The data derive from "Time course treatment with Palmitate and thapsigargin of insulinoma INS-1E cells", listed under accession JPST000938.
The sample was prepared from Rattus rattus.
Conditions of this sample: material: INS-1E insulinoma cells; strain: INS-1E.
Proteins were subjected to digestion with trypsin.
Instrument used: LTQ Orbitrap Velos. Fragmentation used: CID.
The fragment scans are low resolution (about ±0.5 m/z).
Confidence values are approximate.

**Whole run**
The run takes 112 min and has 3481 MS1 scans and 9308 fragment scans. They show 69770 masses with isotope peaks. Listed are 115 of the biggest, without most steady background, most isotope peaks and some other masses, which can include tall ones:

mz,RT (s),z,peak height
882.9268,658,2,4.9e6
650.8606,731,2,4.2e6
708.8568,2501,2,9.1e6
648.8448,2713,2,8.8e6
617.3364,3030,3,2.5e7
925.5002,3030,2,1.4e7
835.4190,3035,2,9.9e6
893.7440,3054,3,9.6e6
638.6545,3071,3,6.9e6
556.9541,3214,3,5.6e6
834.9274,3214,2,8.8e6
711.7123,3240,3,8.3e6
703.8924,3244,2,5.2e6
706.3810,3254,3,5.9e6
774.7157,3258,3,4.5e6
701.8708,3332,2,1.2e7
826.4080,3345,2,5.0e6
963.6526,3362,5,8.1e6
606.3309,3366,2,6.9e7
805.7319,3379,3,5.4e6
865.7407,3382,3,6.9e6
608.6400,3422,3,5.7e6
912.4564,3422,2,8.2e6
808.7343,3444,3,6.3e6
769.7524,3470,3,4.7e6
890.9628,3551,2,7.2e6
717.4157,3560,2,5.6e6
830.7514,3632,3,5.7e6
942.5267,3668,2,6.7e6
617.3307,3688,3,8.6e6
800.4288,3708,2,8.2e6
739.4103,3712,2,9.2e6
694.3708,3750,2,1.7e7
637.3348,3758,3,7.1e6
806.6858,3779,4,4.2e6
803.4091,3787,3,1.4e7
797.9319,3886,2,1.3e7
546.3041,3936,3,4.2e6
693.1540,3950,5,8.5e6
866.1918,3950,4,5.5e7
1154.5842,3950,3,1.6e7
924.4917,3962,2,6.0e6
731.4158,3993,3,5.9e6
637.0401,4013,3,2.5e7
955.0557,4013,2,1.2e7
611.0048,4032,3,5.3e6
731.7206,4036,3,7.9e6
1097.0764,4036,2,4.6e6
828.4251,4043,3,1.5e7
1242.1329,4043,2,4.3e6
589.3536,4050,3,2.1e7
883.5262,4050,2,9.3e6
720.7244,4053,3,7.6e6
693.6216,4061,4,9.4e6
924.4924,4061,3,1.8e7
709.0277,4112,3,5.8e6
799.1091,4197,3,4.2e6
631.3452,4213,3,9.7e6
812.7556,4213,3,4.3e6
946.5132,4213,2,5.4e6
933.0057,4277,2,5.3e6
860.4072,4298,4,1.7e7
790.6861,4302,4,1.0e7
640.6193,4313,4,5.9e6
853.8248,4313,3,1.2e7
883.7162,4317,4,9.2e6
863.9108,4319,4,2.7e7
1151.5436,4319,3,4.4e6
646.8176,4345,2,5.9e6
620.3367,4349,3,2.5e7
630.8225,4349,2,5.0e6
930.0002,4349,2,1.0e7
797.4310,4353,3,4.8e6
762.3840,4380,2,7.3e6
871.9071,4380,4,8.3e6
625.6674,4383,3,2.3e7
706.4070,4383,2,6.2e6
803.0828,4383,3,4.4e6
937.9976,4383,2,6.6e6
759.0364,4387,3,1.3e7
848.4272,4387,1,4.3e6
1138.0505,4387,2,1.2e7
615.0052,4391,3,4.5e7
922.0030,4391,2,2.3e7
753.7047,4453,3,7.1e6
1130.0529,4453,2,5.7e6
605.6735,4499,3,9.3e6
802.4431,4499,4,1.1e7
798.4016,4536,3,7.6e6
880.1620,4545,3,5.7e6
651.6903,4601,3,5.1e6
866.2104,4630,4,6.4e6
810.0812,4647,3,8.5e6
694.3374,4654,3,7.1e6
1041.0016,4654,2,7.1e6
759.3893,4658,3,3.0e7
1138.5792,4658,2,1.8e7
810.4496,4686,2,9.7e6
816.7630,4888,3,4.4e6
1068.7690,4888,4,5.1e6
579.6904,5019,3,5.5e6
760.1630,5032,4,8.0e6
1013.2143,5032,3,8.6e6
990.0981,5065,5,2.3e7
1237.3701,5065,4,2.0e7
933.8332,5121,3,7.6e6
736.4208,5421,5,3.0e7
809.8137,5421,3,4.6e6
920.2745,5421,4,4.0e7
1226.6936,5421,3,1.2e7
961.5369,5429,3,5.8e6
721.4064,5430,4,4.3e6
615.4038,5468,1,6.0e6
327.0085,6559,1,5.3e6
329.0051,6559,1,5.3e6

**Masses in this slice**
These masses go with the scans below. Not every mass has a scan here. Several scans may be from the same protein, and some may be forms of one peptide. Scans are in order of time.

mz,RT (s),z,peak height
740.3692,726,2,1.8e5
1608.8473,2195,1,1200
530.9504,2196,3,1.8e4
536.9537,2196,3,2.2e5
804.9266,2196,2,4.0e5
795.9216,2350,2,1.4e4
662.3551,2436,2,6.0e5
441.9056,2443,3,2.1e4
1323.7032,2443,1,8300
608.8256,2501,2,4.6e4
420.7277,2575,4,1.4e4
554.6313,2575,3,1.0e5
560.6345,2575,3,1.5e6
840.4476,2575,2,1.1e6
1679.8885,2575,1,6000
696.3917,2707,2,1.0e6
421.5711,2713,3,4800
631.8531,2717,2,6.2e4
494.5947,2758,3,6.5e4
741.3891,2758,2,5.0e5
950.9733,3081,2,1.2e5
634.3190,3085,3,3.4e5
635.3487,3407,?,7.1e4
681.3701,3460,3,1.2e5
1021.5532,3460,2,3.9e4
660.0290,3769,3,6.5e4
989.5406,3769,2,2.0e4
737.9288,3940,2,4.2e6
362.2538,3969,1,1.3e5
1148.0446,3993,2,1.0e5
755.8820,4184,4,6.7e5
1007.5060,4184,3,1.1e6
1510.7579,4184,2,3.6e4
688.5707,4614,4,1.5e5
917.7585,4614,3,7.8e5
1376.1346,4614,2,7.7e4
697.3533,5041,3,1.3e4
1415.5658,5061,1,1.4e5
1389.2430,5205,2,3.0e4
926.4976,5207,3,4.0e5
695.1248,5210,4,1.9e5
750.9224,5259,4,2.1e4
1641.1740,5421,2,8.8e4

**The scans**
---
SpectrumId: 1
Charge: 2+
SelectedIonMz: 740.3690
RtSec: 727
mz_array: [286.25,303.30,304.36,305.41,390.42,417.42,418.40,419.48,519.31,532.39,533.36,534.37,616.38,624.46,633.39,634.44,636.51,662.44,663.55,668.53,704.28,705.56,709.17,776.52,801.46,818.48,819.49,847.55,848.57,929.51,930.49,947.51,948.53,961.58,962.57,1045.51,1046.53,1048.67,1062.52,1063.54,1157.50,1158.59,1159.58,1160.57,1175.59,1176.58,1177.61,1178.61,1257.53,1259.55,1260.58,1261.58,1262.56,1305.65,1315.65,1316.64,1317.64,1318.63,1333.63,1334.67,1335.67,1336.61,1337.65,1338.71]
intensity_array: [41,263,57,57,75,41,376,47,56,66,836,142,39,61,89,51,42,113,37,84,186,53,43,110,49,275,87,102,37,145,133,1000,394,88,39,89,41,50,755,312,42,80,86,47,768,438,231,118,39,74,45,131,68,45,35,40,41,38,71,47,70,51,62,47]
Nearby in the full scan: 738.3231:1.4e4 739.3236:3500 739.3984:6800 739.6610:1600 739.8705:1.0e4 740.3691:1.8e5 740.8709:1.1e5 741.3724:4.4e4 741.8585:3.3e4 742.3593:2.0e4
Ions assigned: 303.30 (y2 +QR); 519.31 (y4 +SE); 633.39 (y5 +N); 704.28 (y6 +A); 818.48 (y7 +N); 947.51 (y8 +E); 1062.52 (y9 +D); 418.40 (b1 +(itraq8)-I); 533.36 (b2 +D); 662.44 (b3 +E); 776.52 (b4 +N); 847.55 (b5 +A); 961.58 (b6 +N); 1048.67 (b7 +S); 1305.65 (b9 +EQ); 286.25 (y2-NH3); 616.38 (y5-NH3); 801.46 (y7-NH3); 929.51 (y8-H2O); 1045.51 (y9-NH3); 1159.58 (b8-H2O); 390.42 (a1); 419.48 (b1+i); 534.37 (b2+i); 663.55 (b3+i); 819.49 (y7+i); 848.57 (b5+i); 948.53 (y8+i); 962.57 (b6+i); 1046.53 (y9-NH3+i); 1063.54 (y9+i)
Putative peptide: (itraq8)-IDENANSEQR
Confidence: near certain, 99%
From: E1A-binding protein p400 (Ep400, A0A0G2JU09, Rattus norvegicus)

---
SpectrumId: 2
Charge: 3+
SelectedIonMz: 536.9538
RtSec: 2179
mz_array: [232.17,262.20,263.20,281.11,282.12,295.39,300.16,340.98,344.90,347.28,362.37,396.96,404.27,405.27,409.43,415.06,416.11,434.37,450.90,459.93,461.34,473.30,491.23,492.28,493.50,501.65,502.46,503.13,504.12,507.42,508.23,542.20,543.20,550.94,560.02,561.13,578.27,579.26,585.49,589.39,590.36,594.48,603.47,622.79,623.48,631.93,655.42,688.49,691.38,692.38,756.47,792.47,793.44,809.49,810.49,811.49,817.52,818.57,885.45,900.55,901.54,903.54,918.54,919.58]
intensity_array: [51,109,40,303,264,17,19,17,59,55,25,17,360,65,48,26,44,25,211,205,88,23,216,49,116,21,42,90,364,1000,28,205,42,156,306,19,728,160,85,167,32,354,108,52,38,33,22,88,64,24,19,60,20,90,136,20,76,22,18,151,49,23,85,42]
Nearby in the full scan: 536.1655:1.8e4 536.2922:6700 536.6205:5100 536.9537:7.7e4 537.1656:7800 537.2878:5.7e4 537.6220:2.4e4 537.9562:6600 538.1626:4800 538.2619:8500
Ions assigned: 232.17 (y2 +GR); 347.28 (y3 +D); 404.27 (y4 +G); 491.23 (y5 +S); 578.27 (y6 +S); 691.38 (y7 +I); 792.47 (y8 +T); 362.37 (b1 +(itraq8)-G); 461.34 (b2 +V); 589.39 (b3 +Q); 688.49 (b4 +V); 817.52 (b5 +E); 918.54 (b6 +T); 459.93 (b6^2); 560.02 (b8^2 +IS); 603.47 (b9^2 +S); 631.93 (b10^2 +G); 473.30 (y5-H2O); 900.55 (b6-H2O); 450.90 (b6-H2O^2); 507.42 (b7-H2O^2); 550.94 (b8-H2O^2); 594.48 (b9-H2O^2); 405.27 (y4+i); 492.28 (y5+i); 579.26 (y6+i); 590.36 (b3+i); 692.38 (y7+i); 793.44 (y8+i); 818.57 (b5+i); 919.58 (b6+i)
Putative peptide: (itraq8)-GVQVETISSGDGR
Confidence: near certain, 99%
From: Peptidyl-prolyl cis-trans isomerase FKBP1A (Fkbp1a, Q62658, Rattus norvegicus)

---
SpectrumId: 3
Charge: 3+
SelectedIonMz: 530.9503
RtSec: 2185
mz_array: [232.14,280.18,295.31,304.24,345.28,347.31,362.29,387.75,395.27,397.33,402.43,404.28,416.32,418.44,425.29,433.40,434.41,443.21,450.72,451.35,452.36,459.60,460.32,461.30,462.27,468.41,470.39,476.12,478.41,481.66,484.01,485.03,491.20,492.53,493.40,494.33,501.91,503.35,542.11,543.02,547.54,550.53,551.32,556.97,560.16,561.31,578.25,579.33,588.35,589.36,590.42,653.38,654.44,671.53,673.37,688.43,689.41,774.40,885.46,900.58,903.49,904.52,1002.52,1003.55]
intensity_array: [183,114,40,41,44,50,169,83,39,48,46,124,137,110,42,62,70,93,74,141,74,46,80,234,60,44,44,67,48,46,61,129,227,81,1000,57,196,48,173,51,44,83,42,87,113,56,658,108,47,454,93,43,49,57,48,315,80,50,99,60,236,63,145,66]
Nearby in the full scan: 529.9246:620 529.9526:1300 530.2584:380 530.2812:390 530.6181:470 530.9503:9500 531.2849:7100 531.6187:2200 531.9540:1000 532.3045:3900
Against scan 2, the neutral mass is about 18.01 Da lighter. The peaks in common include scan 2's b2, b3, b4, y2, y3, y4, y5 and y6. Moved by the same mass, divided by the ion's charge: that scan's b6 to 900.58, b6^2 to 450.72, y8 to 774.40.
Ions assigned: 232.14 (y2 +GR); 347.31 (y3 +D); 404.28 (y4 +G); 491.20 (y5 +S); 578.25 (y6 +S); 774.40 (y8 +T(-h2o)I); 387.75 (y8^2); 903.49 (y9 +E); 1002.52 (y10 +V); 501.91 (y10^2); 362.29 (b1 +(itraq8)-G); 461.30 (b2 +V); 589.36 (b3 +Q); 688.43 (b4 +V); 900.58 (b6 +ET(-h2o)); 450.72 (b6^2); 673.37 (y7-H2O); 556.97 (y11-H2O^2); 433.40 (a2); 443.21 (y9-H2O^2 or b2-H2O); 462.27 (b2+i); 579.33 (y6+i); 590.42 (b3+i); 689.41 (b4+i); 904.52 (y9+i); 1003.55 (y10+i)
Putative peptide: (itraq8)-GVQVET(-h2o)ISSGDGR
Confidence: likely, 80%
Runners-up: (itraq8)-GVQVE(-h2o)TISSGDGR - long shot, 5%
From: Peptidyl-prolyl cis-trans isomerase FKBP1A (Fkbp1a, Q62658, Rattus norvegicus)

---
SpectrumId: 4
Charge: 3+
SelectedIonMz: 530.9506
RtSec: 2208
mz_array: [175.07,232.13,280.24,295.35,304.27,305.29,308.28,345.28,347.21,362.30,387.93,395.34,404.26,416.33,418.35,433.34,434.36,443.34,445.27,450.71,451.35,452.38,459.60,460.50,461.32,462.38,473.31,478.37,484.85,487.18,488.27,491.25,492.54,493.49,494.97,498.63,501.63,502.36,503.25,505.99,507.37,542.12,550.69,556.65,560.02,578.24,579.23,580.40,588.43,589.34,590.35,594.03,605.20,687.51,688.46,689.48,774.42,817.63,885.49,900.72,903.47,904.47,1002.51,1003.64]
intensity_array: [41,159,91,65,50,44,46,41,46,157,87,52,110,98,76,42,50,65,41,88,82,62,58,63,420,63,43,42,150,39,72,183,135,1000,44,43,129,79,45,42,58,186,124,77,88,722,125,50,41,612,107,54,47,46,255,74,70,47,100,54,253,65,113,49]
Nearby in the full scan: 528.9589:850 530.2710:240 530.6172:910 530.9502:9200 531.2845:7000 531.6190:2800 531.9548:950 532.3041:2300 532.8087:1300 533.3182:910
Against scan 2, this peptide measures about 18.01 Da lighter. Recurring here: scan 2's b3, b4, b5, y2, y3, y4, y5 and y6. Moved by the same mass, divided by the ion's charge: scan 2's b6^2 to 450.71, b8^2 to 550.69, y8 to 774.42.
Ions assigned: 175.07 (y1 +R); 232.13 (y2 +G); 347.21 (y3 +D); 404.26 (y4 +G); 491.25 (y5 +S); 578.24 (y6 +S); 774.42 (y8 +T(-h2o)I); 387.93 (y8^2); 903.47 (y9 +E); 1002.51 (y10 +V); 501.63 (y10^2); 362.30 (b1 +(itraq8)-G); 461.32 (b2 +V); 589.34 (b3 +Q); 688.46 (b4 +V); 817.63 (b5 +E); 450.71 (b6^2 +T(-h2o)); 507.37 (b7^2 +I); 550.69 (b8^2 +S); 473.31 (y5-H2O); 542.12 (b8-H2O^2); 433.34 (a2); 462.38 (b2+i); 579.23 (y6+i); 590.35 (b3+i); 689.48 (b4+i); 904.47 (y9+i); 1003.64 (y10+i)
Putative peptide: (itraq8)-GVQVET(-h2o)ISSGDGR
Confidence: very likely, 85%
From: Peptidyl-prolyl cis-trans isomerase FKBP1A (Fkbp1a, Q62658, Rattus norvegicus)

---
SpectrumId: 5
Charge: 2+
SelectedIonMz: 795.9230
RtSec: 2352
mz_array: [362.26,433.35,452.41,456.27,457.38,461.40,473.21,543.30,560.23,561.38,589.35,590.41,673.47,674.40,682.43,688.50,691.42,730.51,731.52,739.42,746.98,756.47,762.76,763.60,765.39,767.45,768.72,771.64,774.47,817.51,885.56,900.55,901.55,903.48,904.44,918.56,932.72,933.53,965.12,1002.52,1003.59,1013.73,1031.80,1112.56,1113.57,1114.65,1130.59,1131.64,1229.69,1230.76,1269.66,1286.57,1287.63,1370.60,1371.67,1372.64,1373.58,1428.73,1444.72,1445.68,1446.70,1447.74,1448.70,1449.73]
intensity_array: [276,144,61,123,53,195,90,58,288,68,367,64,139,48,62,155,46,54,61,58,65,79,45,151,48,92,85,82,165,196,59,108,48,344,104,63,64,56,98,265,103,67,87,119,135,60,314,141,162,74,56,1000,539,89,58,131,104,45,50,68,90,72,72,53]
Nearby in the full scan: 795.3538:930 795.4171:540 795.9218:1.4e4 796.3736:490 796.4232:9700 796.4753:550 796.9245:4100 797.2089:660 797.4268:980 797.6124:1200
Ions assigned: 473.21 (y5); 560.23 (y6 +S); 673.47 (y7 +I); 774.47 (y8 +T); 903.48 (y9 +E); 452.41 (y9^2); 1002.52 (y10 +V); 1130.59 (y11 +Q); 1229.69 (y12 +V); 362.26 (b1 +(itraq8)-G); 461.40 (b2 +V); 589.35 (b3 +Q); 688.50 (b4 +V); 817.51 (b5 +E); 918.56 (b6 +T); 1031.80 (b7 +I); 456.27 (y5-NH3); 543.30 (y6-NH3); 756.47 (y8-H2O); 885.56 (y9-H2O); 1112.56 (y11-H2O); 1113.57 (y11-NH3); 900.55 (b6-H2O); 1013.73 (b7-H2O); 433.35 (a2); 457.38 (y5-NH3+i); 590.41 (b3+i); 674.40 (y7+i); 904.44 (y9+i); 1003.59 (y10+i); 1114.65 (y11-NH3+i); 1131.64 (y11+i); 1230.76 (y12+i)
Putative peptide: (itraq8)-GVQVETISSGD(-h2o)GR
Confidence: toss-up, 50%
Runners-up: (itraq8)-GVQVETISS(-h2o)GDGR - long shot, 35%
From: Peptidyl-prolyl cis-trans isomerase FKBP1A (Fkbp1a, Q62658, Rattus norvegicus)

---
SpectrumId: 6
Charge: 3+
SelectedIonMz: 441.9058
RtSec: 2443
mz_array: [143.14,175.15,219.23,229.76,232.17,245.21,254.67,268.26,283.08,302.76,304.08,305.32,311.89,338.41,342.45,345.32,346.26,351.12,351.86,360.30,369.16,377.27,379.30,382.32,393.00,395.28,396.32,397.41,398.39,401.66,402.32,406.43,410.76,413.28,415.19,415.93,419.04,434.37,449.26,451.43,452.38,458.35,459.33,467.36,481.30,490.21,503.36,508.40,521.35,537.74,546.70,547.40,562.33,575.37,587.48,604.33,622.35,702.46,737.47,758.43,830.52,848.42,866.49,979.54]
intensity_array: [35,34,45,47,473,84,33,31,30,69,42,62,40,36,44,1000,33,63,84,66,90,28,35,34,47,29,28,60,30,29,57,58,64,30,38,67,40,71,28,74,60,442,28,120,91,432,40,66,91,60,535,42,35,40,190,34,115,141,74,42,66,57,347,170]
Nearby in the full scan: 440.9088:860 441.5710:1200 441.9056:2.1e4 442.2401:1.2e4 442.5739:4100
Ions assigned: 175.15 (y1 +R); 232.17 (y2 +G); 345.32 (y3 +L); 458.35 (y4 +I); 229.76 (y4^2); 587.48 (y5 +E); 702.46 (y6 +D); 351.86 (y6^2); 402.32 (y7^2 +T); 434.37 (b1 +(itraq8)-E); 521.35 (b2 +S); 622.35 (b3 +T); 737.47 (b4 +D); 369.16 (b4^2); 866.49 (b5 +E); 979.54 (b6 +I); 490.21 (b6^2); 546.70 (b7^2 +L); 575.37 (b8^2 +G); 503.36 (b2-H2O); 481.30 (b6-H2O^2); 406.43 (a1); 459.33 (y4+i)
Putative peptide: (itraq8)-ESTDEILGR
Confidence: near certain, 99%
From: Rab3 GTPase-activating protein catalytic subunit (Fragments) (Rab3gap1, P69735, Rattus norvegicus)

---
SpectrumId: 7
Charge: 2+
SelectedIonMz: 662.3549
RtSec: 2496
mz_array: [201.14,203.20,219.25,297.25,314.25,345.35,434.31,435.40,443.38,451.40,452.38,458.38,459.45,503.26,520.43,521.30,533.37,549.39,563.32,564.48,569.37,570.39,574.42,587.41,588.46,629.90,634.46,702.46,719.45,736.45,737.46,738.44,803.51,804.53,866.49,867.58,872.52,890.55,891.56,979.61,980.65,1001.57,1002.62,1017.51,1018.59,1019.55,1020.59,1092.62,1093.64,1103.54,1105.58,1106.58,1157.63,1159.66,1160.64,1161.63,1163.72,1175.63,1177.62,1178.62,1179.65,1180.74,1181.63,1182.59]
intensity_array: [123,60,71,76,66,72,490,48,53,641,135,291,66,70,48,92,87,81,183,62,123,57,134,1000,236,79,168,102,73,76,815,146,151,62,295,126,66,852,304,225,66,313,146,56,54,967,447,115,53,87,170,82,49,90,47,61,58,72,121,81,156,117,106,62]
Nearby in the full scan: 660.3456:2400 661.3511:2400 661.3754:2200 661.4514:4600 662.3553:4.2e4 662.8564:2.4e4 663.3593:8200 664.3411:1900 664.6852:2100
Same neutral mass as scan 6, in a different charge state. The peaks in common include scan 6's b2, b4, b5, b6, y3, y4, y5 and y6.
Ions assigned: 345.35 (y3 +LGR); 458.38 (y4 +I); 587.41 (y5 +E); 702.46 (y6 +D); 803.51 (y7 +T); 890.55 (y8 +S); 434.31 (b1 +(itraq8)-E); 521.30 (b2 +S); 737.46 (b4 +TD); 866.49 (b5 +E); 979.61 (b6 +I); 1092.62 (b7 +L); 569.37 (y5-H2O); 872.52 (y8-H2O); 503.26 (b2-H2O); 719.45 (b4-H2O); 435.40 (b1+i); 459.45 (y4+i); 588.46 (y5+i); 738.44 (b4+i); 804.53 (y7+i); 867.58 (b5+i); 891.56 (y8+i); 980.65 (b6+i); 1093.64 (b7+i)
Putative peptide: (itraq8)-ESTDEILGR
Confidence: near certain, 99%
From: Rab3 GTPase-activating protein catalytic subunit (Fragments) (Rab3gap1, P69735, Rattus norvegicus)

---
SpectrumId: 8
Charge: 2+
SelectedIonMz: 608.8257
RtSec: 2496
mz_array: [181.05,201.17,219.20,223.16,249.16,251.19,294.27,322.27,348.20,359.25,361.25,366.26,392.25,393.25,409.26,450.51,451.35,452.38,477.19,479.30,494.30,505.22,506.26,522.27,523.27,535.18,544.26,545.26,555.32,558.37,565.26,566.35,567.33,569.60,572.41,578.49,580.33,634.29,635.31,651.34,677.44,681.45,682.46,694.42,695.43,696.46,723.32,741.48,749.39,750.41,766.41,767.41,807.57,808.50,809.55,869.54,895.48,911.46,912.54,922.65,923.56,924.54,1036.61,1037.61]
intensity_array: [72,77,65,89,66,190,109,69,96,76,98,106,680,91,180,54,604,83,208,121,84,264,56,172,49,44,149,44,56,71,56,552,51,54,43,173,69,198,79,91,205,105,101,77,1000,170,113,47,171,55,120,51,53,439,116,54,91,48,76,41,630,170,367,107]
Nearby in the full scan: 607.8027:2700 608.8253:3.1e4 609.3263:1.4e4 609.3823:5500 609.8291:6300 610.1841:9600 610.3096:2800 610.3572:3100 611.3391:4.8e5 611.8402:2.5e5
Ions assigned: none made
Putative peptide: not identified

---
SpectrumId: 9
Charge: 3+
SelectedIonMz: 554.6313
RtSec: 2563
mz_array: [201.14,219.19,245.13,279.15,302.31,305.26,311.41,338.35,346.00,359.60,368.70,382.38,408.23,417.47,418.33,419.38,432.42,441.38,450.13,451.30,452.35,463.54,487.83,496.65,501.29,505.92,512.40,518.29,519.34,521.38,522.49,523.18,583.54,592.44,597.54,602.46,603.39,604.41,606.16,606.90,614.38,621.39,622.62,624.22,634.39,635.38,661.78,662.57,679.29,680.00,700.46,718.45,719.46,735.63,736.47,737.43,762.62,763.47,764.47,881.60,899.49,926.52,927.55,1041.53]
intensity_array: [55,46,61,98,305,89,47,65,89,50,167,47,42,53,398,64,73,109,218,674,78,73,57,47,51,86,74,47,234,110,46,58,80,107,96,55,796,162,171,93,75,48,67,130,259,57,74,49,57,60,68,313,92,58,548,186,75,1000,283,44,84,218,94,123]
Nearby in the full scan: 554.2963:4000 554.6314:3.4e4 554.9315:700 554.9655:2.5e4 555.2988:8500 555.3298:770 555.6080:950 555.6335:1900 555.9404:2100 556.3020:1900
Ions assigned: 451.30 (y1 +K(itraq8)); 621.39 (y3 +ST(-h2o)); 311.41 (y3^2); 736.47 (y4 +D); 368.70 (y4^2); 899.49 (y5 +Y); 450.13 (y5^2); 418.33 (b1 +(itraq8)-L); 519.34 (b2 +T); 634.39 (b3 +D); 763.47 (b4 +E); 382.38 (b4^2); 926.52 (b5 +Y); 1041.53 (b6 +D); 521.38 (b6^2); 606.16 (b8^2 +ST(-h2o)); 603.39 (y3-H2O); 441.38 (y5-H2O^2); 505.92 (y6-H2O^2); 501.29 (b2-H2O); 512.40 (b6-H2O^2); 597.54 (b8-H2O^2); 419.38 (b1+i); 452.35 (y1+i); 635.38 (b3+i); 737.43 (y4+i); 764.47 (b4+i); 927.55 (b5+i)
Putative peptide: (itraq8)-LTDEYDST(-h2o)K(itraq8)
Confidence: toss-up, 55%
Runners-up: (itraq8)-LTDEYDS(-h2o)TK(itraq8) - long shot, 35%
From: Secretogranin-3 (Scg3, P47868, Rattus norvegicus)

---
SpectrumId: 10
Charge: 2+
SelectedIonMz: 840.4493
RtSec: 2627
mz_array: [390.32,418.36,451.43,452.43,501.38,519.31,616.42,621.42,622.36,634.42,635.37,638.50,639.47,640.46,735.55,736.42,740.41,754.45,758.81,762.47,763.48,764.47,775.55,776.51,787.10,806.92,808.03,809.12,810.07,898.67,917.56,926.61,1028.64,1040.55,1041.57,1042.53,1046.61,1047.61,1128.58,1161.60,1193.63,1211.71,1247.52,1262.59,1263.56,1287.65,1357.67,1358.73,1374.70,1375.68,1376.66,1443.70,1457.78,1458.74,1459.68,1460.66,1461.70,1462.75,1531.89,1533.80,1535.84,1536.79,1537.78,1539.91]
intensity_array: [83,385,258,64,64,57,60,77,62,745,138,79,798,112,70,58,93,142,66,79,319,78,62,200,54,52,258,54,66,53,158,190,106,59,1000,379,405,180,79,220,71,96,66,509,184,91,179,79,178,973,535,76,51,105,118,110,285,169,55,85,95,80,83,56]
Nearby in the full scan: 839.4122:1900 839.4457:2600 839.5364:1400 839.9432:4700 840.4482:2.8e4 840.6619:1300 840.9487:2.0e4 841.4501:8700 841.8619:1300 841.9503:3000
Ions assigned: 451.43 (y1 +K(itraq8)); 639.47 (y3 +ST); 754.45 (y4 +D); 917.56 (y5 +Y); 1046.61 (y6 +E); 1161.60 (y7 +D); 1262.59 (y8 +T); 418.36 (b1 +(itraq8)-L); 519.31 (b2 +T); 634.42 (b3 +D); 763.48 (b4 +E); 926.61 (b5 +Y); 1041.57 (b6 +D); 1128.58 (b7 +S); 621.42 (y3-H2O); 1028.64 (y6-H2O); 501.38 (b2-H2O); 616.42 (b3-H2O); 1211.71 (b8-H2O); 390.32 (a1); 735.55 (a4); 452.43 (y1+i); 635.37 (b3+i); 640.46 (y3+i); 764.47 (b4+i); 1042.53 (b6+i); 1047.61 (y6+i); 1263.56 (y8+i)
Putative peptide: (itraq8)-LTDEYDSTK(itraq8)
Confidence: near certain, 99%
From: Secretogranin-3 (Scg3, P47868, Rattus norvegicus)

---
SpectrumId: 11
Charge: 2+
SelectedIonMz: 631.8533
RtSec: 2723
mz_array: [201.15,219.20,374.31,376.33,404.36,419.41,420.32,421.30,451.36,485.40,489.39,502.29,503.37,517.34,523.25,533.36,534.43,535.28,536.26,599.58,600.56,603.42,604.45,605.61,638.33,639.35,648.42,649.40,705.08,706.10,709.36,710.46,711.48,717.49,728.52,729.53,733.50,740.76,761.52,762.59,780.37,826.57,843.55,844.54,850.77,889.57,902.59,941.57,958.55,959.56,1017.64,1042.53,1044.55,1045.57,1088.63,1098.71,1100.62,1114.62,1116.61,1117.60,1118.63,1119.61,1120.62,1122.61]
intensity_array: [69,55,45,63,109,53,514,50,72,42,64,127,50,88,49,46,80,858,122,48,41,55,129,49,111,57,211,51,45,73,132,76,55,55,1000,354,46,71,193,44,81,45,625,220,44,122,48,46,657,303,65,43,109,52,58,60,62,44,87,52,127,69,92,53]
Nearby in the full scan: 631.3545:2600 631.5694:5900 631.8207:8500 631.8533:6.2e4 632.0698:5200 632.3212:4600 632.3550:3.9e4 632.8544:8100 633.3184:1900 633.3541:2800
Ions assigned: 374.31 (y3 +QAR); 502.29 (y4 +Q); 728.52 (y6 +LL); 843.55 (y7 +D); 420.32 (b1 +(itraq8)-D); 535.28 (b2 +D); 648.42 (b3 +L); 761.52 (b4 +L); 889.57 (b5 +Q); 1017.64 (b6 +Q); 1088.63 (b7 +A); 485.40 (y4-NH3); 826.57 (y7-NH3); 517.34 (b2-H2O); 733.50 (a4); 421.30 (b1+i); 503.37 (y4+i); 536.26 (b2+i); 649.40 (b3+i); 729.53 (y6+i); 762.59 (b4+i); 844.54 (y7+i)
Putative peptide: (itraq8)-DDLLQQAR
Confidence: near certain, 99%
From: E3 ubiquitin-protein ligase AMFR (Amfr, A0A0G2K437, Rattus norvegicus)

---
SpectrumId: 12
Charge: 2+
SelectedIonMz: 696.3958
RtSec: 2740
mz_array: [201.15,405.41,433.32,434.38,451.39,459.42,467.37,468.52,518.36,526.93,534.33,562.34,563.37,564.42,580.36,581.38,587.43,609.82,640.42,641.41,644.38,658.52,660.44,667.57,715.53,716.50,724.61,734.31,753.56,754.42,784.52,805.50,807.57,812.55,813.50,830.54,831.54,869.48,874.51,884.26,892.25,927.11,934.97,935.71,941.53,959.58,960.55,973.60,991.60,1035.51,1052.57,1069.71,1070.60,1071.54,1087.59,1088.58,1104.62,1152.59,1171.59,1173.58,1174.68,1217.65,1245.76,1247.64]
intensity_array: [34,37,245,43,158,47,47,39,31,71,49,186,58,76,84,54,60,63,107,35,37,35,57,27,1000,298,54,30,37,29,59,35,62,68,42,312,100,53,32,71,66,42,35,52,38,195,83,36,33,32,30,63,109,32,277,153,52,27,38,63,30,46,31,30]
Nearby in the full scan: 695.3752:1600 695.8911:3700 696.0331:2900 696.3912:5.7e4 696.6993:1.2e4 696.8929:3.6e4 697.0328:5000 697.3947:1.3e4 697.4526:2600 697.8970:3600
Ions assigned: none made
Putative peptide: no reliable match

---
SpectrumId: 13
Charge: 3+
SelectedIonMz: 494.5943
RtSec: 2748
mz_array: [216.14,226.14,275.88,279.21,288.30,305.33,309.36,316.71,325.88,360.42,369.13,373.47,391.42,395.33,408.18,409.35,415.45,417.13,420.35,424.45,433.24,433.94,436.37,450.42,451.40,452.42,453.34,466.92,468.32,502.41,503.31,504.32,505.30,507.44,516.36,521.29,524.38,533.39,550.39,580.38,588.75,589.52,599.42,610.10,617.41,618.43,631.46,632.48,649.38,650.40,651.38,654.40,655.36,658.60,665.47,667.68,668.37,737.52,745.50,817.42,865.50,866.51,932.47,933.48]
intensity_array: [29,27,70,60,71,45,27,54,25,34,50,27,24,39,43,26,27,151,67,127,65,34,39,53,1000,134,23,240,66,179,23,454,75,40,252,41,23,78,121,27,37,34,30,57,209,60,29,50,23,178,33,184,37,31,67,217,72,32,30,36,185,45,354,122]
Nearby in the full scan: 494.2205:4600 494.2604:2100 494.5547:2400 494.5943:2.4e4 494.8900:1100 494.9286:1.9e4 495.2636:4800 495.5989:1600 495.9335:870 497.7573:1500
Ions assigned: 288.30 (y2 +LR); 504.32 (y4 +SE); 617.41 (y5 +L); 309.36 (y5^2); 745.50 (y6 +Q); 373.47 (y6^2); 420.35 (b1 +(itraq8)-D); 521.29 (b2 +T); 650.40 (b3 +E); 737.52 (b4 +S); 865.50 (b5 +Q); 433.24 (b5^2); 654.40 (b9^2); 424.45 (b5-H2O^2); 417.13 (y7^2 or y3); 505.30 (y4+i); 618.43 (y5+i); 651.38 (b3+i); 866.51 (b5+i)
Putative peptide: (itraq8)-DTESQLSELR
Confidence: near certain, 99%
From: Golgin subfamily A member 4 (Golga4, Q5U4E6, Rattus norvegicus)

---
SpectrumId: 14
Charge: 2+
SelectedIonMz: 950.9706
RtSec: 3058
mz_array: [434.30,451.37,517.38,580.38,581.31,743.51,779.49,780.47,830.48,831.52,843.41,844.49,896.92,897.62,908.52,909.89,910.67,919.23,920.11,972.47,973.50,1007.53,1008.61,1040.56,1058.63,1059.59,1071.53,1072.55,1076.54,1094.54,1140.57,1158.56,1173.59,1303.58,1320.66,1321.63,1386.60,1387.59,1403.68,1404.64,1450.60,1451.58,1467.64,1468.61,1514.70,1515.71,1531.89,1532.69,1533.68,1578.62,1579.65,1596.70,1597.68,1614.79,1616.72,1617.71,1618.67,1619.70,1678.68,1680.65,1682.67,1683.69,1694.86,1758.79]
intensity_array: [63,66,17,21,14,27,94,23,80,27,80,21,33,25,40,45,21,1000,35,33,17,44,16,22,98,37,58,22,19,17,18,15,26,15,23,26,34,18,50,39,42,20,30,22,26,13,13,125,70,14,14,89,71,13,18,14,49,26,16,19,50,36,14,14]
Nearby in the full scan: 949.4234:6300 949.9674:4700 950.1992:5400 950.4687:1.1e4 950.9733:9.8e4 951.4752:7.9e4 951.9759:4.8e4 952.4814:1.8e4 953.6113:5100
Ions assigned: 451.37 (y1 +K(itraq8)); 580.38 (y2 +E); 743.51 (y3 +Y); 830.48 (y4 +S); 1058.63 (y6 +EV); 1173.59 (y7 +D); 1320.66 (y8 +F); 1467.64 (y9 +M(ox)); 843.41 (b4); 972.47 (b5 +E); 1071.53 (b6 +V); 1158.56 (b7 +S); 1321.63 (b8 +Y); 1450.60 (b9 +E); 1040.56 (y6-H2O); 1140.57 (b7-H2O); 831.52 (y4+i); 844.49 (b4+i); 973.50 (b5+i); 1059.59 (y6+i); 1072.55 (b6+i); 1451.58 (b9+i); 1468.61 (y9+i)
Putative peptide: (itraq8)-EM(ox)FDEVSYEK(itraq8)
Confidence: near certain, 99%
From: Endoplasmic reticulum aminopeptidase 1 (Erap1, Q9JJ22, Rattus norvegicus)

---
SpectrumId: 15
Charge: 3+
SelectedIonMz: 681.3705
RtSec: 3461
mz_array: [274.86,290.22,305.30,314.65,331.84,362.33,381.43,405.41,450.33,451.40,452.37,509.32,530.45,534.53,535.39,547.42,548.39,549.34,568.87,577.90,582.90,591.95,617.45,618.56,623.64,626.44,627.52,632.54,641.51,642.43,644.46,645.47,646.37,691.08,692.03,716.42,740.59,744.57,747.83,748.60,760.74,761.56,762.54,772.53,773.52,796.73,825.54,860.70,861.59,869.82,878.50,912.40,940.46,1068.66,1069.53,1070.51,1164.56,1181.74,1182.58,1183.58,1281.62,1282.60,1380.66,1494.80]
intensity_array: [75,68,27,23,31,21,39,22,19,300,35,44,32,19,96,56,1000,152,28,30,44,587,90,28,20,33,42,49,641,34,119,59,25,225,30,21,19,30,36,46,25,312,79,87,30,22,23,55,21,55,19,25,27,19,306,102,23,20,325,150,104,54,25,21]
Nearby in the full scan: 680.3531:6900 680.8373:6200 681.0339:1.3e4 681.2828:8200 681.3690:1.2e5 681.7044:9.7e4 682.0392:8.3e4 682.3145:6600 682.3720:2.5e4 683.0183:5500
Ions assigned: 451.40 (y1 +K(itraq8)); 548.39 (y2 +P); 331.84 (y3^2 +N); 761.56 (y4 +V); 381.43 (y4^2); 860.70 (y5 +V); 362.33 (b1 +(itraq8)-G); 509.32 (b2 +F); 825.54 (b6); 940.46 (b7 +D); 1069.53 (b8 +E); 535.39 (b8^2); 1182.58 (b9 +L); 591.95 (b9^2); 1281.62 (b10 +V); 641.51 (b10^2); 1380.66 (b11 +V); 691.08 (b11^2); 1494.80 (b12 +N); 747.83 (b12^2); 530.45 (y2-H2O); 644.46 (y3-H2O); 744.57 (y4-NH3); 1164.56 (b9-H2O); 582.90 (b9-H2O^2); 632.54 (b10-H2O^2); 452.37 (y1+i); 549.34 (y2+i); 762.54 (y4+i); 861.59 (y5+i); 1070.51 (b8+i); 1183.58 (b9+i); 1282.60 (b10+i)
Putative peptide: (itraq8)-GFGGSDDELVVNPK(itraq8)
Confidence: near certain, 99%
From: GATOR1 complex protein DEPDC5 (Depdc5, A0A8I5YBC5, Rattus norvegicus)

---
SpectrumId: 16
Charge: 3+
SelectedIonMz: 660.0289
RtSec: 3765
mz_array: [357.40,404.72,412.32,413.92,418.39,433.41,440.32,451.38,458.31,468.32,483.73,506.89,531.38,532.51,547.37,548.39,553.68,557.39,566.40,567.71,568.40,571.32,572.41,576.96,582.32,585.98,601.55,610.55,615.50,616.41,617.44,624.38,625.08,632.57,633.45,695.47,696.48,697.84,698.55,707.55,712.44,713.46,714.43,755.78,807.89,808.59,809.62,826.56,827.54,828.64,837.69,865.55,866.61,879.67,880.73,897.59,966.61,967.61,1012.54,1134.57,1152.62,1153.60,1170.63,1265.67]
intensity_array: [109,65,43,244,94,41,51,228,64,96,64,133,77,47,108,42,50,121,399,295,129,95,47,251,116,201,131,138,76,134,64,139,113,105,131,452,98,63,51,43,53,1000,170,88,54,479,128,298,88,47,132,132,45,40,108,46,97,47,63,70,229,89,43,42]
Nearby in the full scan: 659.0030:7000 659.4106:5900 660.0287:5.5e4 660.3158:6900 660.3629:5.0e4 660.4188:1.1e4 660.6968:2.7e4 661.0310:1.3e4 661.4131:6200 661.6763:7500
Ions assigned: 451.38 (y1 +K(itraq8)); 566.40 (y2 +D); 713.46 (y3 +M(ox)); 357.40 (y3^2); 826.56 (y4 +I); 413.92 (y4^2); 897.59 (y5 +A); 1012.54 (y6 +N(deam)); 506.89 (y6^2); 557.39 (y7^2 +T); 1170.63 (y8 +G); 585.98 (y8^2); 468.32 (b1 +(itraq8)-Y); 582.32 (b2 +N); 695.47 (b3 +I); 808.59 (b4 +L); 865.55 (b5 +G); 966.61 (b6 +T); 1265.67 (b9 +N(deam)AI); 1134.57 (b8-H2O); 624.38 (b9-H2O^2); 440.32 (a1); 576.96 (b8^2 or y8-H2O^2); 633.45 (b9^2 or y9-H2O^2); 1152.62 (b8 or y8-H2O); 696.48 (b3+i); 714.43 (y3+i); 809.62 (b4+i); 827.54 (y4+i); 866.61 (b5+i); 967.61 (b6+i)
Putative peptide: (itraq8)-YNILGTN(deam)AIM(ox)DK(itraq8)
Confidence: near certain, 98%
From: Heterogeneous nuclear ribonucleoprotein U-like 1 (Hnrnpul1, D4A962, Rattus norvegicus)

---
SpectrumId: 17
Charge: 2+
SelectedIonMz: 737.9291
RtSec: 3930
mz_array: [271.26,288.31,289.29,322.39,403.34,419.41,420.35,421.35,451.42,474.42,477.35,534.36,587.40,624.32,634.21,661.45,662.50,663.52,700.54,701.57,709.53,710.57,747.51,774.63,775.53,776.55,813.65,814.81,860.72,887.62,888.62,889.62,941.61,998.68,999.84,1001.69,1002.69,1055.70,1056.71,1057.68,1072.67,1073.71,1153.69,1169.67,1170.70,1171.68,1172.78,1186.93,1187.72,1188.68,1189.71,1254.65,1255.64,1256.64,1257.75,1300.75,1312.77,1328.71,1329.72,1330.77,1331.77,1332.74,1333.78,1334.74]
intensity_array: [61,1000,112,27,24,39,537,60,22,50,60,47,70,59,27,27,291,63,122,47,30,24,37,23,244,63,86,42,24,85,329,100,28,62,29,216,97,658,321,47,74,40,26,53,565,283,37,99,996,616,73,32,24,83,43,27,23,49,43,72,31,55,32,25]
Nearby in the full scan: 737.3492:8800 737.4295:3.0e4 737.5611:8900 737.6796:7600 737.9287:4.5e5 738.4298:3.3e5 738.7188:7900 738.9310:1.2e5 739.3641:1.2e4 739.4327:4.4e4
Ions assigned: 288.31 (y2 +LR); 403.34 (y3 +D); 1055.70 (y9); 420.35 (b1 +(itraq8)-D); 661.45 (b3 +QL); 774.63 (b4 +L); 887.62 (b5 +L); 1072.67 (b7 +GQ); 1187.72 (b8 +D); 1300.75 (b9 +L); 271.26 (y2-NH3); 1169.67 (b8-H2O); 1170.70 (b8-NH3); 421.35 (b1+i); 1056.71 (y9+i); 1073.71 (b7+i); 1171.68 (b8-NH3+i); 1188.68 (b8+i)
Putative peptide: (itraq8)-DQLLLGQDLR
Confidence: toss-up, 40%
Runners-up: (itraq8)-DQLLLGDQLR - long shot, 15%; (itraq8)-LAVLEQNVER - long shot, 5%

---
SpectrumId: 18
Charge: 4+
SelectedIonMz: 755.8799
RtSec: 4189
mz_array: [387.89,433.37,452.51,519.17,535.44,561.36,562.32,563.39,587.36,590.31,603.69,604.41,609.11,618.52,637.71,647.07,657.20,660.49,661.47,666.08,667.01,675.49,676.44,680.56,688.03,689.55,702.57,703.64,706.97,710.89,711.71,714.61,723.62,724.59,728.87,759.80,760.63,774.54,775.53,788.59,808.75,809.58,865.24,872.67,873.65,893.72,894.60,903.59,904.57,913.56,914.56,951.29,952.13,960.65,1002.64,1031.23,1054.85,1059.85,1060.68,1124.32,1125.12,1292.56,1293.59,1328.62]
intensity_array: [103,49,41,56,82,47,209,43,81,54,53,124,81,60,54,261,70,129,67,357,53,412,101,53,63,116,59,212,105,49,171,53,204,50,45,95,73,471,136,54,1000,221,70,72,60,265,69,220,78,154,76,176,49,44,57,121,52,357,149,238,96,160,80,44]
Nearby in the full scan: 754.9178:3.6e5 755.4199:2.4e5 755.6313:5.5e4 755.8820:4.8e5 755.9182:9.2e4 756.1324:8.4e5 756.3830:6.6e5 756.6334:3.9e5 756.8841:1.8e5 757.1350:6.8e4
Ions assigned: 587.36 (y5); 913.56 (y8 +PTQ); 535.44 (y9^2 +R); 609.11 (y10^2 +F); 666.08 (y11^2 +N); 723.62 (y12^2 +D); 808.75 (y14^2 +LG); 865.24 (y15^2 +I); 893.72 (y16^2 +G); 951.29 (y17^2 +D); 1031.23 (y18^2 +C(cam)); 1059.85 (y19^2 +G); 706.97 (y19^3); 1124.32 (y20^2 +E); 433.37 (b2 +(itraq8)-GA); 562.32 (b3 +E); 675.49 (b4 +L); 774.54 (b5 +V); 387.89 (b5^2); 903.59 (b6 +E); 960.65 (b7 +G); 1292.56 (b10 +C(cam)DG); 647.07 (b10^2); 759.80 (b12^2 +IL); 788.59 (b13^2 +G); 563.39 (b3+i); 676.44 (b4+i); 775.53 (b5+i); 904.57 (b6+i); 914.56 (y8+i); 1293.59 (b10+i)
Putative peptide: (itraq8)-GAELVEGC(cam)DGILGDNFRPTQPLSDR
Confidence: near certain, 99%
From: Carbonic anhydrase-related protein (Ca8, Q5PPN4, Rattus norvegicus)

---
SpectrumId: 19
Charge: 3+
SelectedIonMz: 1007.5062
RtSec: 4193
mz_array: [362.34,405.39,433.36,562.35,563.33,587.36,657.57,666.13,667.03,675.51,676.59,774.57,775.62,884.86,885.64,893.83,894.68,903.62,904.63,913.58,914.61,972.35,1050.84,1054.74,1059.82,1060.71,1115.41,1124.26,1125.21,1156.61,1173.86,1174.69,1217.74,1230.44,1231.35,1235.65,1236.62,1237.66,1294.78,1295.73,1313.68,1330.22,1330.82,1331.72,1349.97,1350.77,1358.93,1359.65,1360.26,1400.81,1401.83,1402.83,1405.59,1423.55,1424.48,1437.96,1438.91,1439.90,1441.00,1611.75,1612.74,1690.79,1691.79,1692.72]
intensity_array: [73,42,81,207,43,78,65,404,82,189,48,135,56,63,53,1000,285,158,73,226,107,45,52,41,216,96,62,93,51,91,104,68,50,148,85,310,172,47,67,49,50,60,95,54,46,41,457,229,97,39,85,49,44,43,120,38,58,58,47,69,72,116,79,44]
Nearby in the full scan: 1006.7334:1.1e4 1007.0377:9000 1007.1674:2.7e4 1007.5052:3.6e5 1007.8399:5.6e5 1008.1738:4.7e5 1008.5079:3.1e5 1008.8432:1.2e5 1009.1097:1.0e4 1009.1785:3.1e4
The same neutral mass as scan 18, in a different charge state and at about the same time. Recurring here: scan 18's b5, b6, y5, y8, y11^2, y16^2, y19^2 and y20^2.
Ions assigned: 587.36 (y5); 913.58 (y8 +PTQ); 1330.82 (y11 +NFR); 666.13 (y11^2); 893.83 (y16^2); 1059.82 (y19^2 +GC(cam)D); 1124.26 (y20^2 +E); 1173.86 (y21^2 +V); 1230.44 (y22^2 +L); 1294.78 (y23^2 +E); 1330.22 (y24^2 +A); 362.34 (b1 +(itraq8)-G); 433.36 (b2 +A); 562.35 (b3 +E); 675.51 (b4 +L); 774.57 (b5 +V); 903.62 (b6 +E); 1235.65 (b9 +GC(cam)D); 1690.79 (b14); 1054.74 (b17^2 +NFR); 657.57 (b4-H2O); 405.39 (a2); 563.33 (b3+i); 676.59 (b4+i); 775.62 (b5+i); 904.63 (b6+i); 914.61 (y8+i); 1236.62 (b9+i); 1331.72 (y11+i); 1691.79 (b14+i)
Putative peptide: (itraq8)-GAELVEGC(cam)DGILGDNFRPTQPLSDR
Confidence: near certain, 99%
From: Carbonic anhydrase-related protein (Ca8, Q5PPN4, Rattus norvegicus)

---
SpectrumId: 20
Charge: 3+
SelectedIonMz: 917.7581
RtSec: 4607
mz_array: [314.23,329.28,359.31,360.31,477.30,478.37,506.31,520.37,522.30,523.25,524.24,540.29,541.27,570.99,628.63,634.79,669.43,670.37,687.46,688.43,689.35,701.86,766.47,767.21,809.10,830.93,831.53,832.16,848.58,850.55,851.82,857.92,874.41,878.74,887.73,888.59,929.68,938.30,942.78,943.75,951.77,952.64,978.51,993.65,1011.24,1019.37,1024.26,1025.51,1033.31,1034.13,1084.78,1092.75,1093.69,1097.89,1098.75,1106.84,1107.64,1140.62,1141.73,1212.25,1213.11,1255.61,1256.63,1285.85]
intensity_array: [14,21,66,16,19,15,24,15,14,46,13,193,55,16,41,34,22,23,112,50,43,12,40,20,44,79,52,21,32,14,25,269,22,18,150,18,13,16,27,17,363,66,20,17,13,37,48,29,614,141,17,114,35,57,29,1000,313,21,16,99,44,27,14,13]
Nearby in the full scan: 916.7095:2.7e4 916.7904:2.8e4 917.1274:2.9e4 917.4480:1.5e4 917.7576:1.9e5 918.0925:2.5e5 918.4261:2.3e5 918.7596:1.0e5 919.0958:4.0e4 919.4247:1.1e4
Ions assigned: 329.28 (y2 +FY); 540.29 (y4 +PN); 687.46 (y5 +F); 978.51 (y7 +QY); 1140.62 (b7); 1255.61 (b8 +D); 766.47 (b10^2 +FE); 830.93 (b11^2 +E); 887.73 (b12^2 +L); 951.77 (b13^2 +Q); 1033.31 (b14^2 +Y); 1106.84 (b15^2 +F); 1212.25 (b17^2 +PN); 523.25 (y4-NH3); 670.37 (y5-NH3); 524.24 (y4-NH3+i); 541.27 (y4+i); 688.43 (y5+i); 1141.73 (b7+i); 1256.63 (b8+i)
Putative peptide: (itraq8)-TNPHRDDDFEELQYFPNFY
Confidence: near certain, 99%
From: Secretogranin-3 (Scg3, P47868, Rattus norvegicus)

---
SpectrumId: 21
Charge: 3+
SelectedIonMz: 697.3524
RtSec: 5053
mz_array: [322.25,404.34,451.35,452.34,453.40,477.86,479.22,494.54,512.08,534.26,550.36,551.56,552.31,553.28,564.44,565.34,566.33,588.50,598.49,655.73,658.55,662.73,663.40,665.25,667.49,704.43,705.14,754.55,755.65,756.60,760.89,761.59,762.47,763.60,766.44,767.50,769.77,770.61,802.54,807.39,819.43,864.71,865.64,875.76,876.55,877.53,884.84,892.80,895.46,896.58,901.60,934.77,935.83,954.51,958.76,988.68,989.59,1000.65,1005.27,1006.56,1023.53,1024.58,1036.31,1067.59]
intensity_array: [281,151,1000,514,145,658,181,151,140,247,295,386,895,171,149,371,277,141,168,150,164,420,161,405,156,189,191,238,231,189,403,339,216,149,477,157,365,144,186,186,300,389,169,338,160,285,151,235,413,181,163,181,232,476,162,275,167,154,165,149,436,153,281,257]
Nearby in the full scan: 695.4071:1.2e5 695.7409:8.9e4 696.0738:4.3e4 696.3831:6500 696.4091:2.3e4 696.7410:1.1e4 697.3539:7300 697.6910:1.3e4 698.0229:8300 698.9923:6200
Ions assigned: 322.25 (y2 +FR); 552.31 (y4 +DD); 665.25 (y5 +L); 766.44 (y6 +T); 895.46 (y7 +E); 1023.53 (y8 +Q); 565.34 (b2 +(itraq8)-FI); 954.51 (b5 +QNM(ox)); 1067.59 (b6 +I); 598.49 (b7^2 +Q); 662.73 (b8^2 +E); 769.77 (b10^2 +TL); 958.76 (b13^2 +DDF); 704.43 (b9-H2O^2); 553.28 (y4+i); 767.50 (y6+i); 896.58 (y7+i); 1024.58 (y8+i)
Putative peptide: (itraq8)-FIQNM(ox)IQETLDDFR
Confidence: near certain, 99%
From: NEDD1 gamma-tubulin ring complex targeting factor (Nedd1, A0ABK0L1L0, Rattus norvegicus)

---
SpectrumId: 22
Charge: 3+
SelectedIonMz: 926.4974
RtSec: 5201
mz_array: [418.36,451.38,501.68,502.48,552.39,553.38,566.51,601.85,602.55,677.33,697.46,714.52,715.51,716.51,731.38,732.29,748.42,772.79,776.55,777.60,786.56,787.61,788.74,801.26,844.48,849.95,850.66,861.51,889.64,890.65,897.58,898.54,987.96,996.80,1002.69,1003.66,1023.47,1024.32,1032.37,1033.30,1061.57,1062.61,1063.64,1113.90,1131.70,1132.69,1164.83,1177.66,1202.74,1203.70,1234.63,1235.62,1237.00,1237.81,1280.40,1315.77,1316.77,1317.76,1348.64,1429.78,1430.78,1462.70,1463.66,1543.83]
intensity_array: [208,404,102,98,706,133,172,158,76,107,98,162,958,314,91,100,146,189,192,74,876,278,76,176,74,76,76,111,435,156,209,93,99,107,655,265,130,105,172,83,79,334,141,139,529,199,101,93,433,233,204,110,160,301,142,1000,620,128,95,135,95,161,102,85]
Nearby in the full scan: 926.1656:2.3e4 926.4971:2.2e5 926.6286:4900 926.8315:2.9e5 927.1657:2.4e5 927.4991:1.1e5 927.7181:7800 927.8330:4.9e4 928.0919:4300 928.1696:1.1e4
Ions assigned: 451.38 (y1 +K(itraq8)); 552.39 (y2 +T); 715.51 (y3 +Y); 786.56 (y4 +A); 1062.61 (y6 +FE); 1177.66 (y7 +D); 1234.63 (y8 +G); 1348.64 (y9 +N); 1462.70 (y10 +N); 732.29 (y10^2); 418.36 (b1 +(itraq8)-I); 776.55 (b4 +TEQ); 889.64 (b5 +L); 1002.69 (b6 +I); 1131.70 (b7 +E); 566.51 (b7^2); 1202.74 (b8 +A); 1315.77 (b9 +I); 1429.78 (b10 +N); 1543.83 (b11 +N); 772.79 (b11^2); 801.26 (b12^2 +G); 996.80 (b15^2 +DFE); 1032.37 (b16^2 +A); 1113.90 (b17^2 +Y); 697.46 (y3-H2O); 897.58 (y5-H2O); 553.38 (y2+i); 716.51 (y3+i); 777.60 (b4+i); 787.61 (y4+i); 890.65 (b5+i); 1003.66 (b6+i); 1063.64 (y6+i); 1132.69 (b7+i); 1203.70 (b8+i); 1235.62 (y8+i); 1316.77 (b9+i); 1430.78 (b10+i); 1463.66 (y10+i)
Putative peptide: (itraq8)-ITEQLIEAINNGDFEAYTK(itraq8)
Confidence: near certain, 99%
From: Calcium/calmodulin-dependent protein kinase type II subunit gamma (Camk2g, P11730, Rattus norvegicus)

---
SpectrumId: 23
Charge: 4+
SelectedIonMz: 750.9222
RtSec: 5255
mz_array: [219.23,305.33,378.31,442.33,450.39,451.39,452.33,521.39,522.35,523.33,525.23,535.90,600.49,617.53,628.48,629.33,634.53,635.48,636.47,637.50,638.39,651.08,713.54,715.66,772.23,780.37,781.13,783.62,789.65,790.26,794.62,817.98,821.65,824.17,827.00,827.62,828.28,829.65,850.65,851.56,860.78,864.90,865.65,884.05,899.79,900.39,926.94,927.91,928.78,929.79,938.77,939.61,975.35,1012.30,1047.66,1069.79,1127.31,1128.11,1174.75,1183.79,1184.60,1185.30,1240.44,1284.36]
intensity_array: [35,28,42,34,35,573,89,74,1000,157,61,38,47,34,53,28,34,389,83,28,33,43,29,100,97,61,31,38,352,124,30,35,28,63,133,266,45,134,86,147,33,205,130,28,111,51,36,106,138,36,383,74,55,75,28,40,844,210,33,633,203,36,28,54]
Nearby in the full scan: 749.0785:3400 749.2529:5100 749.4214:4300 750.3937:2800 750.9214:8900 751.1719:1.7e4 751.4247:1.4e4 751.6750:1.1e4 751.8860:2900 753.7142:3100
Ions assigned: 451.39 (y1 +K(itraq8)); 522.35 (y2 +A); 635.48 (y3 +L); 525.23 (b2 +(itraq8)-GY); 638.39 (b3 +I); 535.90 (b4^2 +K(itraq8)); 600.49 (b5^2 +E); 651.08 (b6^2 +T); 715.66 (b7^2 +E); 772.23 (b8^2 +L); 829.65 (b9^2 +D); 864.90 (b10^2 +A); 938.77 (b11^2 +F); 1012.30 (b12^2 +F); 1069.79 (b13^2 +D); 1127.31 (b14^2 +D); 1183.79 (b15^2 +L); 1240.44 (b16^2 +L); 617.53 (y3-H2O); 452.33 (y1+i); 523.33 (y2+i); 636.47 (y3+i)
Putative peptide: (itraq8)-GYIK(itraq8)ETELDAFFDDLLAK(itraq8)
Confidence: near certain, 99%
From: Secretagogin (Scgn, Q6R556, Rattus norvegicus)

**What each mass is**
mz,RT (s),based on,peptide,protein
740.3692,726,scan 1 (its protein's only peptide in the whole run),(itraq8)-IDENANSEQR,Ep400 (rests on one peptide)
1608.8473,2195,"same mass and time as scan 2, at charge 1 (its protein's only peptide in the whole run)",(itraq8)-GVQVETISSGDGR,Fkbp1a (rests on one peptide)
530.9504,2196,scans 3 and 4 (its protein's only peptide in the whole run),(itraq8)-GVQVET(-h2o)ISSGDGR,Fkbp1a (rests on one peptide)
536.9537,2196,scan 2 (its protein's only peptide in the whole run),(itraq8)-GVQVETISSGDGR,Fkbp1a (rests on one peptide)
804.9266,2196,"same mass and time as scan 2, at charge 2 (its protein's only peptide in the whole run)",(itraq8)-GVQVETISSGDGR,Fkbp1a (rests on one peptide)
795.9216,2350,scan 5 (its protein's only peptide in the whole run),(itraq8)-GVQVETISSGD(-h2o)GR (site uncertain),Fkbp1a (rests on one peptide)
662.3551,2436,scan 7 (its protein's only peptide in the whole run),(itraq8)-ESTDEILGR,Rab3gap1 (rests on one peptide)
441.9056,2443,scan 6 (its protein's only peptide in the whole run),(itraq8)-ESTDEILGR,Rab3gap1 (rests on one peptide)
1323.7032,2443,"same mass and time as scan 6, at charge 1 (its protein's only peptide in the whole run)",(itraq8)-ESTDEILGR,Rab3gap1 (rests on one peptide)
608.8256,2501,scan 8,not assigned,-
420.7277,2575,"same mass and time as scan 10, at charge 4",(itraq8)-LTDEYDSTK(itraq8),Scg3
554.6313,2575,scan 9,(itraq8)-LTDEYDST(-h2o)K(itraq8) (site uncertain),Scg3
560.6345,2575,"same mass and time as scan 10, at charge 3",(itraq8)-LTDEYDSTK(itraq8),Scg3
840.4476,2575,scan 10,(itraq8)-LTDEYDSTK(itraq8),Scg3
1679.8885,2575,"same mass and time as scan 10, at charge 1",(itraq8)-LTDEYDSTK(itraq8),Scg3
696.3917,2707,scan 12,not assigned,-
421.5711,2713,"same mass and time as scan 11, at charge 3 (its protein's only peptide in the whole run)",(itraq8)-DDLLQQAR,Amfr (rests on one peptide)
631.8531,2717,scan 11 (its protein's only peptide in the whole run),(itraq8)-DDLLQQAR,Amfr (rests on one peptide)
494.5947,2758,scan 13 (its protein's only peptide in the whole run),(itraq8)-DTESQLSELR,Golga4 (rests on one peptide)
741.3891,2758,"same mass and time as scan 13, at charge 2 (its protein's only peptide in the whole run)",(itraq8)-DTESQLSELR,Golga4 (rests on one peptide)
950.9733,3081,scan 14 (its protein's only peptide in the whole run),(itraq8)-EM(ox)FDEVSYEK(itraq8),Erap1 (rests on one peptide)
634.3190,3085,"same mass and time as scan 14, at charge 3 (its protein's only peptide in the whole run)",(itraq8)-EM(ox)FDEVSYEK(itraq8),Erap1 (rests on one peptide)
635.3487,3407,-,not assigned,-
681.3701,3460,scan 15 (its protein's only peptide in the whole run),(itraq8)-GFGGSDDELVVNPK(itraq8),Depdc5 (rests on one peptide)
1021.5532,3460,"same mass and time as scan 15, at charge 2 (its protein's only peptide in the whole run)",(itraq8)-GFGGSDDELVVNPK(itraq8),Depdc5 (rests on one peptide)
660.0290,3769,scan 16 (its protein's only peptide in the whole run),(itraq8)-YNILGTN(deam)AIM(ox)DK(itraq8),Hnrnpul1 (rests on one peptide)
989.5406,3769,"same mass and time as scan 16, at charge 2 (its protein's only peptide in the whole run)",(itraq8)-YNILGTN(deam)AIM(ox)DK(itraq8),Hnrnpul1 (rests on one peptide)
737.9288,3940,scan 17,(itraq8)-DQLLLGQDLR (only a guess),-
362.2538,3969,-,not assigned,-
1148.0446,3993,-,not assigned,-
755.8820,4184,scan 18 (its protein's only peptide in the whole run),(itraq8)-GAELVEGC(cam)DGILGDNFRPTQPLSDR,Ca8 (rests on one peptide)
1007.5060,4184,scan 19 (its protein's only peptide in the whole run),(itraq8)-GAELVEGC(cam)DGILGDNFRPTQPLSDR,Ca8 (rests on one peptide)
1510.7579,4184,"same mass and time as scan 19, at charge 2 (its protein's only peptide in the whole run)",(itraq8)-GAELVEGC(cam)DGILGDNFRPTQPLSDR,Ca8 (rests on one peptide)
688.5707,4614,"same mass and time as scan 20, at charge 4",(itraq8)-TNPHRDDDFEELQYFPNFY,Scg3
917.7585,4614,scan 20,(itraq8)-TNPHRDDDFEELQYFPNFY,Scg3
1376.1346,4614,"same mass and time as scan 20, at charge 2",(itraq8)-TNPHRDDDFEELQYFPNFY,Scg3
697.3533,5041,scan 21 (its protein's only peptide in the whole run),(itraq8)-FIQNM(ox)IQETLDDFR,Nedd1 (rests on one peptide)
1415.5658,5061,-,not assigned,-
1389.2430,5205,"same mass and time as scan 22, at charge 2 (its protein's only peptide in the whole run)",(itraq8)-ITEQLIEAINNGDFEAYTK(itraq8),Camk2g (rests on one peptide)
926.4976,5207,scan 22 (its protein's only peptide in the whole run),(itraq8)-ITEQLIEAINNGDFEAYTK(itraq8),Camk2g (rests on one peptide)
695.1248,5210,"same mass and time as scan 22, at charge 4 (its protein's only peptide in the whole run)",(itraq8)-ITEQLIEAINNGDFEAYTK(itraq8),Camk2g (rests on one peptide)
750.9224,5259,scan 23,(itraq8)-GYIK(itraq8)ETELDAFFDDLLAK(itraq8),Scgn
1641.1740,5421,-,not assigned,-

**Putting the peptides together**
- Scans 9, 10 and 20: 2 peptides of Secretogranin-3 (Scg3, P47868, Rattus norvegicus). These scans cover residues 119-127 and 266-284 of its 471 residues.